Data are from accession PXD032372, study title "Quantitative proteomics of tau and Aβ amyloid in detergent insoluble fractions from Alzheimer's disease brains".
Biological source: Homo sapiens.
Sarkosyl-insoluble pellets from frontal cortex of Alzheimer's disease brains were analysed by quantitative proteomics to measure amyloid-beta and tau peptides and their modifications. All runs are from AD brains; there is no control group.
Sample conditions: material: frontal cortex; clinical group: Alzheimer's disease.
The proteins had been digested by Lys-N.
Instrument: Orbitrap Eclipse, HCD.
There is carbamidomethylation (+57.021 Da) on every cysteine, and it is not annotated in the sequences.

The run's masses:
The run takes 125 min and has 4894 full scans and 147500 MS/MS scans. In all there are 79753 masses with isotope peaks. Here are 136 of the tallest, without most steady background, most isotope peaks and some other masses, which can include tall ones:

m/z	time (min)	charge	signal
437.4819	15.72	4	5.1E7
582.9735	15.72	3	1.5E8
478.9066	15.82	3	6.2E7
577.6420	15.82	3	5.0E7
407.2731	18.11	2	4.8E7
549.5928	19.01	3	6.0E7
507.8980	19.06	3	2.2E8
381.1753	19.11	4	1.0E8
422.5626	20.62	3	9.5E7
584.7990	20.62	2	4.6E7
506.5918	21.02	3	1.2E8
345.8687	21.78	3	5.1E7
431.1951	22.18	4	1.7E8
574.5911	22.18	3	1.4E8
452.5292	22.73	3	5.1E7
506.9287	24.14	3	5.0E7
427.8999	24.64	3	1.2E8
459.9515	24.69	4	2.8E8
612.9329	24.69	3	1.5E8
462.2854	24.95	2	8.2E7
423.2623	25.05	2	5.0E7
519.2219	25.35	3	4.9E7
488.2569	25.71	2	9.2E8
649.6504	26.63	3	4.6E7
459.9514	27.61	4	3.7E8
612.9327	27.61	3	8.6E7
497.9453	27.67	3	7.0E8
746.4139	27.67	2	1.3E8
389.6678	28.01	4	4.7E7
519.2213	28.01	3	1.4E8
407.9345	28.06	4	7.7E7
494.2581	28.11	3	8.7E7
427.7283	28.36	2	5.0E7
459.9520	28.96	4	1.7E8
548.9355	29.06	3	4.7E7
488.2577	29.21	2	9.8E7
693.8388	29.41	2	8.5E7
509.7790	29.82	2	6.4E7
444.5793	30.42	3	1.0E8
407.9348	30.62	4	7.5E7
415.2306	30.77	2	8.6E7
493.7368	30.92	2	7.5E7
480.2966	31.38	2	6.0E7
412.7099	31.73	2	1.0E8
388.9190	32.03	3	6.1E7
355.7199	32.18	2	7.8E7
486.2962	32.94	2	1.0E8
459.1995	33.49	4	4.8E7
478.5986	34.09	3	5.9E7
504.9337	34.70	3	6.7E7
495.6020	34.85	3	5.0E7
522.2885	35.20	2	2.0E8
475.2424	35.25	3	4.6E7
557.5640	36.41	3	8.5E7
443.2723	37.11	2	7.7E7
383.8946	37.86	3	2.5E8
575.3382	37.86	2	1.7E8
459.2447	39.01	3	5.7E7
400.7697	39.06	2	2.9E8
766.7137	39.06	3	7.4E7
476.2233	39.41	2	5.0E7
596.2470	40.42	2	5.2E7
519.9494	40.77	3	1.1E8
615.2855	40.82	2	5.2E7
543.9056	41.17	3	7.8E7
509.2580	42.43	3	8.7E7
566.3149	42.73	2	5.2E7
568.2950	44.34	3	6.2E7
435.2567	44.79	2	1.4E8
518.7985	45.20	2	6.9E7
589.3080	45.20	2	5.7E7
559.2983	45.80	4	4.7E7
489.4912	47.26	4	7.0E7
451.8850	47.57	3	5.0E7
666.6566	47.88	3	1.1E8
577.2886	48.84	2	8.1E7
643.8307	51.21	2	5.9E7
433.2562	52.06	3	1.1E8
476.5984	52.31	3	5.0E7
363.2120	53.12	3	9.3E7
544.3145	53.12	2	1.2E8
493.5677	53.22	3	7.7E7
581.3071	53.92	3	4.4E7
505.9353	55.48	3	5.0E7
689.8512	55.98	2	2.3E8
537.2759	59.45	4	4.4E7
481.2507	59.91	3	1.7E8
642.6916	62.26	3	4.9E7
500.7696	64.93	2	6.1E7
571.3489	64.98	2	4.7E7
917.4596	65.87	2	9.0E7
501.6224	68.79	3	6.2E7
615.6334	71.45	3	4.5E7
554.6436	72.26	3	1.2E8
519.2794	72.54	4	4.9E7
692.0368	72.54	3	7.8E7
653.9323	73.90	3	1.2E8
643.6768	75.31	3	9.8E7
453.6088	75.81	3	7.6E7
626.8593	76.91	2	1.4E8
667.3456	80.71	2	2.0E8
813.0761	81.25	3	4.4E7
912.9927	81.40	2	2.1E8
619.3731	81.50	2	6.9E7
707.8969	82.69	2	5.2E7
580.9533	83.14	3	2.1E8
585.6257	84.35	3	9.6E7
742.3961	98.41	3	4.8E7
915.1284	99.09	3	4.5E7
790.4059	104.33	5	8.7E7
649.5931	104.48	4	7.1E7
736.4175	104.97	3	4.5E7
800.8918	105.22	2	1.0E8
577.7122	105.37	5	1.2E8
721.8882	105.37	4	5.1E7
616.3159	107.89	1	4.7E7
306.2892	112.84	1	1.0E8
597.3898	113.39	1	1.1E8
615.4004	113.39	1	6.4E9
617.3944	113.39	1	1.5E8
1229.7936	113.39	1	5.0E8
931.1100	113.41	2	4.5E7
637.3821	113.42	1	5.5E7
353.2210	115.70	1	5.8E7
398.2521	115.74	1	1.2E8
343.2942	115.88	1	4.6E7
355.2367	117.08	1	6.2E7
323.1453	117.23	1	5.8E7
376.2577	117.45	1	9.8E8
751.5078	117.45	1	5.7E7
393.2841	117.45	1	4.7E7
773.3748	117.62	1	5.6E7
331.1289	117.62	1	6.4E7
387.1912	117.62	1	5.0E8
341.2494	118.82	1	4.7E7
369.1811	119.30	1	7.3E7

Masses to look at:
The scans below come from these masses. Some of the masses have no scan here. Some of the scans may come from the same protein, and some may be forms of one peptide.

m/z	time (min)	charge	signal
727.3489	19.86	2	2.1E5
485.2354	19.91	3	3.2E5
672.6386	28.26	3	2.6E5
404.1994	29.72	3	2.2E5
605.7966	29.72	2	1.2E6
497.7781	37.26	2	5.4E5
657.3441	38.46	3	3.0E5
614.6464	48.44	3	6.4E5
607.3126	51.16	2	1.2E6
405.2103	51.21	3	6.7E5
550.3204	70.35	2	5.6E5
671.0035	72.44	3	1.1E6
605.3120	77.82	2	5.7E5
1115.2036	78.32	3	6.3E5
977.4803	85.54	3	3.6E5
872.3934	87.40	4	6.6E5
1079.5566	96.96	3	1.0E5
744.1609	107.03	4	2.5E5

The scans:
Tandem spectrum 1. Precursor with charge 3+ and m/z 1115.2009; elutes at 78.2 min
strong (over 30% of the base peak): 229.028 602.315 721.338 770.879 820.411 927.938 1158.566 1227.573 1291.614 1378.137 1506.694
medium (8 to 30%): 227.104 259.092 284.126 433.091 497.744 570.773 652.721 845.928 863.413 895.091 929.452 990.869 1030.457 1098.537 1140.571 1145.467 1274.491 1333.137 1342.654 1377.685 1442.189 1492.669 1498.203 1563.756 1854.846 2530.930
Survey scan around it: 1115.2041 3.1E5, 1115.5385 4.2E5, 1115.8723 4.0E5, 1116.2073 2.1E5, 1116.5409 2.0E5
Top candidate: KAATTEPETTQPEGVVVN[Deamidated]GREEEQTAEEILS (confidence 0.80); other (confidence 0.20)
Explained peaks: 227.104 internal EP; 259.092 internal EE; 284.126 internal PEG; 570.773 b11-H2O++; 602.315 b6; 721.338 b14++; 770.879 b15++; 820.411 b16++; 929.452 b9; 1098.537 b21++; 1140.571 b11-H2O; 1158.566 b11; 1227.573 b23++; 1291.614 b24++; 1333.137 b25-H2O++; 1442.189 b27++; 1498.203 b28-NH3++; 1506.694 b28++; 1563.756 y29-H2O++

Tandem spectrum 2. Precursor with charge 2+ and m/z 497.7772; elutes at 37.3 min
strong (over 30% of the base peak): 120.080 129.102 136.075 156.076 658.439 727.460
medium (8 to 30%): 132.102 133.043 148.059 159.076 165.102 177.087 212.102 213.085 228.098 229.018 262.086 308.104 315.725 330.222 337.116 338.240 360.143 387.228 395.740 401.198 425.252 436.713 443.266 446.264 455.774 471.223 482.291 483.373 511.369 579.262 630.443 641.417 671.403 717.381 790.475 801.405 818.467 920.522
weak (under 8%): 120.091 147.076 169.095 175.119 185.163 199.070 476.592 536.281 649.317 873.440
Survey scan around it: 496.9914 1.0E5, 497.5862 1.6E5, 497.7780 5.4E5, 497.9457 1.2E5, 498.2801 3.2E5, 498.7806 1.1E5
Top candidate: KRLLFCTG (confidence 0.65); other (confidence 0.35)
Explained peaks: 120.080 immonium F; 133.043 immonium C(cam); 159.076 y2-H2O; 177.087 y2; 337.116 y3; 483.373 a4; 511.369 b4; 579.262 y5-H2O; 630.443 a5; 641.417 b5-NH3; 658.439 b5; 790.475 a6; 818.467 b6

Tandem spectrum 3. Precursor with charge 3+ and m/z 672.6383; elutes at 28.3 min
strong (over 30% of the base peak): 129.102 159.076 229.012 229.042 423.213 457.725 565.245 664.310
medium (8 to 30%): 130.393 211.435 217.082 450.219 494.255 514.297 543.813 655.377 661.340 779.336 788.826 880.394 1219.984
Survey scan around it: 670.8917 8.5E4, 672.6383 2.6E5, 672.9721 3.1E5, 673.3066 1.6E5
Top candidate: KGLSQM[Oxidation]TTSADTDVDTSKD (confidence 0.90)
Explained peaks: 423.213 b8-H2O++; 450.219 y4; 514.297 b5; 565.245 y5; 661.340 b6; 664.310 y6; 779.336 y7; 880.394 y8

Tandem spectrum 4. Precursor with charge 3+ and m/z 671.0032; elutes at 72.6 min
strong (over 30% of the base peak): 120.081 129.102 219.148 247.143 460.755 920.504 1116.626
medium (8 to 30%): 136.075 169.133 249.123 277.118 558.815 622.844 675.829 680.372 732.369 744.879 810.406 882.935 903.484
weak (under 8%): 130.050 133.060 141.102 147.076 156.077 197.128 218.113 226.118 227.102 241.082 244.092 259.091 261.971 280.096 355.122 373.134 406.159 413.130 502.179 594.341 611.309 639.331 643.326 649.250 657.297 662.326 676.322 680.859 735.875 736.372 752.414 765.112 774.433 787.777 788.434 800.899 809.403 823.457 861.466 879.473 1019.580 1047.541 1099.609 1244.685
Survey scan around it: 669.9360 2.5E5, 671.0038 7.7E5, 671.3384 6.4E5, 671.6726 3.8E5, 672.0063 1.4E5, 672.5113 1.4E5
Top candidate: FVFEEDGAPVPALRQHAQ (confidence 0.99)
Explained peaks: 120.081 immonium F; 130.050 y1-NH3; 147.076 y1; 169.133 internal PV-CO; 197.128 internal PV; 218.113 y2; 219.148 a2; 226.118 internal GAP; 241.082 internal EE-H2O; 244.092 internal DGA; 247.143 b2; 249.123 internal FE-CO; 259.091 internal EE; 277.118 internal FE; 373.134 internal EDGA; 406.159 internal FEE; 460.755 y8++; 558.815 y10++; 594.341 y11++; 622.844 y12++; 639.331 y5; 735.875 y14-H2O++; 736.372 y14-NH3++; 744.879 y14++; 752.414 y6; 809.403 y15++; 823.457 y7; 882.935 y16++; 903.484 y8-NH3; 920.504 y8; 1019.580 y9; 1099.609 y10-NH3; 1116.626 y10; 1244.685 y12

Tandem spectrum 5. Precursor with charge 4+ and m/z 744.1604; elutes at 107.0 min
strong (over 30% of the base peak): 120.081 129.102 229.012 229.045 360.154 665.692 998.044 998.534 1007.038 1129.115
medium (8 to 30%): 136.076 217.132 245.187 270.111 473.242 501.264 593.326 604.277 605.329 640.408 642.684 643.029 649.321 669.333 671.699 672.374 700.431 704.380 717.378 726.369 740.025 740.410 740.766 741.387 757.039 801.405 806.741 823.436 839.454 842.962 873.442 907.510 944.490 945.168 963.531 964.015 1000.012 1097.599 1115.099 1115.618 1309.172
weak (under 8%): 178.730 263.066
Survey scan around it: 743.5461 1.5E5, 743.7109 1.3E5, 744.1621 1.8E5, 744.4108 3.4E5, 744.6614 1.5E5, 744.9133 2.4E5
Top candidate: KARDM[Oxidation]VGQVAITRIEQLSPFPFDLLL (confidence 0.90)
Explained peaks: 120.081 immonium F; 245.187 y2; 360.154 internal PFD; 473.242 internal PFDL; 501.264 b9++; 593.326 b11++; 604.277 internal PFPFD; 642.684 b17+++; 671.699 b18+++; 717.378 b6; 842.962 b15++; 963.531 b17++; 998.044 b18-H2O++; 998.534 b18-NH3++; 1007.038 b18++; 1129.115 b20++

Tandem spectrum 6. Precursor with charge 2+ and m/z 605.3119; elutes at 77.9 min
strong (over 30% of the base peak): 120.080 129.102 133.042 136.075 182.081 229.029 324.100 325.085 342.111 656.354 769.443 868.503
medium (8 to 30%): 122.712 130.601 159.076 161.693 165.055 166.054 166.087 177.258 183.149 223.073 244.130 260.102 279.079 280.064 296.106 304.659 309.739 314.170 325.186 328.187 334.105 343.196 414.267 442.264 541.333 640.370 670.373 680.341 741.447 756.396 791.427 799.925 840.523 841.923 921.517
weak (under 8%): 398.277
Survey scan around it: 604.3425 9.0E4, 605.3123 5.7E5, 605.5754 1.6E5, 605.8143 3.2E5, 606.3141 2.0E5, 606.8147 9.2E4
Top candidate: KDVVVDLVCY (confidence 0.99)
Explained peaks: 133.042 immonium C(cam); 136.075 immonium Y; 182.081 y1; 244.130 b2; 314.170 internal DVV; 324.100 y2-H2O; 325.186 b3-H2O; 328.187 internal VDL; 342.111 y2; 343.196 b3; 414.267 a4; 442.264 b4; 541.333 b5; 656.354 b6; 741.447 a7; 769.443 b7; 840.523 a8; 868.503 b8

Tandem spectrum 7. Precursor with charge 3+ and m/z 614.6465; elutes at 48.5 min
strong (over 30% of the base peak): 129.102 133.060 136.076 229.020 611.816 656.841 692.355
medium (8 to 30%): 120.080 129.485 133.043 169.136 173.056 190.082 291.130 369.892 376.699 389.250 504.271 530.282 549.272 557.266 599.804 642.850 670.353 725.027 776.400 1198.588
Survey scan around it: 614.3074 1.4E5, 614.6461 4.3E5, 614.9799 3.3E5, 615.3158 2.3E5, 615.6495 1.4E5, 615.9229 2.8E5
Top candidate: KPVWYAGRDPAAAPATGN (confidence 0.90)
Explained peaks: 133.060 y1; 136.076 immonium Y; 173.056 y2-NH3; 190.082 y2; 291.130 y3; 549.272 y12++; 656.841 b12++; 692.355 b13++; 776.400 b15++

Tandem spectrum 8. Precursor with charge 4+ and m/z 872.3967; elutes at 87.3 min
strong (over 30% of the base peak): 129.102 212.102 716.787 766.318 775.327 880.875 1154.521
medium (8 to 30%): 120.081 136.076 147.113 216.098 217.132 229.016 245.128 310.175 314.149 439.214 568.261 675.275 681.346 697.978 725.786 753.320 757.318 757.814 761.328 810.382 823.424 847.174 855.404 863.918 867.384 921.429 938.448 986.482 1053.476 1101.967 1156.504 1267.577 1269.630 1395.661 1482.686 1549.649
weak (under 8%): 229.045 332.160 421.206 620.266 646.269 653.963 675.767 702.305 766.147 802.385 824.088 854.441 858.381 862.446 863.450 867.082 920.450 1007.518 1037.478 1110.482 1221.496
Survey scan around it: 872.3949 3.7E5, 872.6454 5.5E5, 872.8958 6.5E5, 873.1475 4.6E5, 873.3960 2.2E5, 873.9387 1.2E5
Top candidate: KGDEDTKDDSEETVPNPFSQLTDQELEEYK (confidence 0.90)
Explained peaks: 120.081 immonium F; 129.102 y1-H2O; 136.076 immonium Y; 147.113 y1; 212.102 internal PN; 216.098 internal SQ; 217.132 internal PF-CO; 245.128 internal PF; 310.175 y2; 314.149 internal PFS-H2O; 332.160 internal PFS; 421.206 y3-H2O; 439.214 y3; 568.261 y4; 646.269 b6; 675.275 b12++; 681.346 y5; 697.978 b19+++; 716.787 b13-H2O++; 725.786 b13++; 766.318 b14-H2O++; 775.327 b14++; 810.382 y6; 855.404 y14-NH3++; 863.918 y14++; 880.875 b16++; 921.429 y7-NH3; 938.448 y7; 1053.476 y8; 1101.967 b20-NH3++; 1110.482 b20++; 1154.521 y9; 1395.661 y11; 1482.686 y12; 1549.649 b14

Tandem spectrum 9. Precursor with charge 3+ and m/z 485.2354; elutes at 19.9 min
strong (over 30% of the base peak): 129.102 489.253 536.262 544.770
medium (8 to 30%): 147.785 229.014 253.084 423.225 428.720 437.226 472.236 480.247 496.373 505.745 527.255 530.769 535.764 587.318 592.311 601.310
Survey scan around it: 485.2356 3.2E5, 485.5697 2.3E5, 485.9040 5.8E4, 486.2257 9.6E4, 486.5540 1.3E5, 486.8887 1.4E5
Top candidate: KSRSPSTESQLM[Oxidation]S (confidence 0.85); other (confidence 0.15)
Explained peaks: 253.084 y2; 428.720 b8-NH3++; 437.226 b8++; 472.236 b9-NH3++; 535.764 b10-H2O++; 536.262 b10-NH3++; 544.770 b10++; 592.311 b11-H2O++; 601.310 b11++

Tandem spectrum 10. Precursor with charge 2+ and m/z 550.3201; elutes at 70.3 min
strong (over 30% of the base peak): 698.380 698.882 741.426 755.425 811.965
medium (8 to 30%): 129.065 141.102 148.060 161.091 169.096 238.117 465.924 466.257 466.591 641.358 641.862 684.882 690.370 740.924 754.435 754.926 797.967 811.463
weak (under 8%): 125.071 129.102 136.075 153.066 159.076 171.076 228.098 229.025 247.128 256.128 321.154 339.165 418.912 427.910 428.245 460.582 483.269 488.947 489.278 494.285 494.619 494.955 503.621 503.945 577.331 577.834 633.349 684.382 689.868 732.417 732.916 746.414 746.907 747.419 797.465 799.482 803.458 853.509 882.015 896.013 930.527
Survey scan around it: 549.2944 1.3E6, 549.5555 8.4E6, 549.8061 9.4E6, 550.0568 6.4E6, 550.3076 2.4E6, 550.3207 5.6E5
Top candidate: KVNILGEVVE (confidence 0.90)
Explained peaks: 148.060 y1; 247.128 y2; 754.435 b7; 853.509 b8

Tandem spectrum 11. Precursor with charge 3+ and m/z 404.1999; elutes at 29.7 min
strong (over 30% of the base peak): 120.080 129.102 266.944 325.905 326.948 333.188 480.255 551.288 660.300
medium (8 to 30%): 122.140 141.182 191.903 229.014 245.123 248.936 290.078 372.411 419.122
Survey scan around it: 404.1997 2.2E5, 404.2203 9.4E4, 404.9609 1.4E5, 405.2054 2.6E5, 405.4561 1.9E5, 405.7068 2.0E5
Top candidate: KICEEAFARS (confidence 0.90)
Explained peaks: 120.080 immonium F; 245.123 y2-NH3; 290.078 internal CE; 333.188 y3; 419.122 internal CEE; 480.255 y4; 551.288 y5; 660.300 b5

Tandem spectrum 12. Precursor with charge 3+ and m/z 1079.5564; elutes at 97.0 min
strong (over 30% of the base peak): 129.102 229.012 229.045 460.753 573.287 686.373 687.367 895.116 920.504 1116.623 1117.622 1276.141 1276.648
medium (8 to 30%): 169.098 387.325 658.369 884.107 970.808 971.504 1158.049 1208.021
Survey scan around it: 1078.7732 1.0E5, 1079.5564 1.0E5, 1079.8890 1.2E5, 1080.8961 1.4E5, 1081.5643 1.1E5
Against scan 4, this peptide measures about 1225.66 Da heavier. The peaks in common include scan 4's y8, y8++ and y10.
Top candidate: KSEVEIPATVTAFVFEEDGAPVPALRQHAQ (confidence 0.60); other (confidence 0.40)
Explained peaks: 460.753 y8++; 573.287 b5; 686.373 b6; 687.367 b13++; 920.504 y8; 1116.623 y10; 1117.622 y10 M+1; 1276.141 y24++

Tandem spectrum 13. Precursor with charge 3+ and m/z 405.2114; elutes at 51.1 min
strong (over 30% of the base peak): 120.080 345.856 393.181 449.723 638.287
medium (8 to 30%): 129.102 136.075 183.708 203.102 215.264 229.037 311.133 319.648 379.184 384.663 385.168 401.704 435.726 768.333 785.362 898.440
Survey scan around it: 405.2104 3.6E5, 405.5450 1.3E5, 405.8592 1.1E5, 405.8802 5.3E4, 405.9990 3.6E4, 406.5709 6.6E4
Top candidate: KEQDHFLISP (confidence 0.90)
Explained peaks: 120.080 immonium F; 203.102 y2; 311.133 b5-NH3++; 319.648 b5++; 393.181 b6++; 449.723 b7++; 638.287 b5; 768.333 b6-NH3; 785.362 b6; 898.440 b7

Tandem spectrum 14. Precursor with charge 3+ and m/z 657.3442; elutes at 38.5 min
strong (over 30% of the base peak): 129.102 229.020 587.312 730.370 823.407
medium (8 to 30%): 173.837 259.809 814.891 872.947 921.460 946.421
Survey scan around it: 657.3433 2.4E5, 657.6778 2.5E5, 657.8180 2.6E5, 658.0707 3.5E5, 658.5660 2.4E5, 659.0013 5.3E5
Top candidate: KPVWYAGRDPAAAPATGNK (confidence 0.90)
Explained peaks: 129.102 y1-H2O; 587.312 y6; 730.370 y15++; 814.891 y16-NH3++; 823.407 y16++; 872.947 y17++; 921.460 y18++

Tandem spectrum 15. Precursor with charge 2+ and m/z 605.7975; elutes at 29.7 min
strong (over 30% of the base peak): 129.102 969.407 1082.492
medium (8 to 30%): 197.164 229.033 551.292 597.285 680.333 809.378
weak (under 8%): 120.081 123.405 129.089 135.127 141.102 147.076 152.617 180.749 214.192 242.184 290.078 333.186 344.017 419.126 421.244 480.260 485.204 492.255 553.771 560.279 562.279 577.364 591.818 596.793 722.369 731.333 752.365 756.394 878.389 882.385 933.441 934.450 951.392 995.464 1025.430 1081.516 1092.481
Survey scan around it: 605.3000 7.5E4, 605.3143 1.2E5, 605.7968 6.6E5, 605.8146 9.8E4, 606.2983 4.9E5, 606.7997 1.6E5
The same neutral mass as scan 11, in a different charge state and at about the same time. Recurring here: scan 11's y3, y4 and y5.
Top candidate: KICEEAFARS (confidence 0.99)
Explained peaks: 120.081 immonium F; 214.192 a2; 242.184 b2; 290.078 internal CE; 333.186 y3; 480.260 y4; 485.204 y8++; 551.292 y5; 596.793 precursor-H2O++; 597.285 precursor-NH3++; 680.333 y6; 731.333 b6; 809.378 y7; 951.392 y8-H2O; 969.407 y8; 1082.492 y9

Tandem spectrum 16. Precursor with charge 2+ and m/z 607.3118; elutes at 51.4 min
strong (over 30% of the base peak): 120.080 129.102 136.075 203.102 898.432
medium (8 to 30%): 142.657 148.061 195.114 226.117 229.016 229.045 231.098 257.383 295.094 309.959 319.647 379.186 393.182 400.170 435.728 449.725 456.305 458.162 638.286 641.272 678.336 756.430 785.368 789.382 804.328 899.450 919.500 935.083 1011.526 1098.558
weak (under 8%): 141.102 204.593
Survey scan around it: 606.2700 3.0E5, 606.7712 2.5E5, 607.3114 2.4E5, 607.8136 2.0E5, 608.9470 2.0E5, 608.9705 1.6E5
Same neutral mass as scan 13, in a different charge state and at about the same time. Shared peaks include that scan's b5, b5++, b6, b6++, b7, b7++ and y2.
Top candidate: KEQDHFLISP (confidence 0.99)
Explained peaks: 120.080 immonium F; 203.102 y2; 319.647 b5++; 393.182 b6++; 449.725 b7++; 638.286 b5; 785.368 b6; 898.432 b7; 1011.526 b8; 1098.558 b9

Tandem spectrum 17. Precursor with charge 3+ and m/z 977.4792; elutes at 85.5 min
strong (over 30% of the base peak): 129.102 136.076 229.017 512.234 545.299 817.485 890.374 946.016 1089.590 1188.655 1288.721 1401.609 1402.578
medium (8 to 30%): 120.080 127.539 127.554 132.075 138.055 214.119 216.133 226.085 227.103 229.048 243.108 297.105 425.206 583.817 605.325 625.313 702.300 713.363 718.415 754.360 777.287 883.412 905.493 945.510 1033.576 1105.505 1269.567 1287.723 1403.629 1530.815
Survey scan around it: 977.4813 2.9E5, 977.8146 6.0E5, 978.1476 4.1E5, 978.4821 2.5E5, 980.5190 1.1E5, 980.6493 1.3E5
Top candidate: KYAELLVSQGVVNQPEYEEEISKYD (confidence 0.99)
Explained peaks: 136.076 immonium Y; 214.119 internal VN; 216.133 internal SK; 227.103 internal PE; 243.108 internal NQ; 297.105 y2; 425.206 y3; 512.234 y4; 545.299 b10++; 605.325 b5; 625.313 y5; 718.415 b6; 754.360 y6; 777.287 internal PEYEEE; 817.485 b7; 883.412 y7; 1089.590 b10; 1188.655 b11; 1287.723 b12; 1288.721 b12 M+1; 1401.609 y11

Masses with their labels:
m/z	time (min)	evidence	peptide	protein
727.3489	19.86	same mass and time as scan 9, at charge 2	KSRSPSTESQLM[Oxidation]S	ADD2
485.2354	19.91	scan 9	KSRSPSTESQLM[Oxidation]S	ADD2
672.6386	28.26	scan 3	KGLSQM[Oxidation]TTSADTDVDTSKD	ADD2
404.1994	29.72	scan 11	KICEEAFARS	OGDH
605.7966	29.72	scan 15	KICEEAFARS	OGDH
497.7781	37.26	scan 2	KRLLFCTG (uncertain)	OGDH, if the peptide is right
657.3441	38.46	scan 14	KPVWYAGRDPAAAPATGNK	OGDH
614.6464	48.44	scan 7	KPVWYAGRDPAAAPATGN	OGDH
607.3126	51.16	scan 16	KEQDHFLISP	ADD2
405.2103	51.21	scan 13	KEQDHFLISP	ADD2
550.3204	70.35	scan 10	KVNILGEVVE	ADD2
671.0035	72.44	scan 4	FVFEEDGAPVPALRQHAQ	ADD2
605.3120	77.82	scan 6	KDVVVDLVCY	OGDH (or a close relative)
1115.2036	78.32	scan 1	KAATTEPETTQPEGVVVN[Deamidated]GREEEQTAEEILS (uncertain)	ADD2, if the peptide is right
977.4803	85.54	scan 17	KYAELLVSQGVVNQPEYEEEISKYD	OGDH
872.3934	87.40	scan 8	KGDEDTKDDSEETVPNPFSQLTDQELEEYK	ADD2
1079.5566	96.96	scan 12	KSEVEIPATVTAFVFEEDGAPVPALRQHAQ (uncertain)	ADD2, if the peptide is right
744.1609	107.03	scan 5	KARDM[Oxidation]VGQVAITRIEQLSPFPFDLLL	OGDH

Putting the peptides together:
- Scans 3, 4, 8, 9, 10, 13 and 16: 6 peptides of Beta-adducin (ADD2, P35612). These scans cover residues 163-172, 187-196, 407-424, 527-569 and 664-682 of its 726 residues. Scans 1 and 12 may belong here too.
- Scans 5, 6, 7, 11, 14, 15 and 17: 6 peptides of 2-oxoglutarate dehydrogenase complex component E1 (OGDH, Q02218). These scans cover residues 499-508, 539-573, 917-942 and 981-999 of its 1023 residues. 1 of the peptides could also come from a close relative. Scan 2 may belong here too.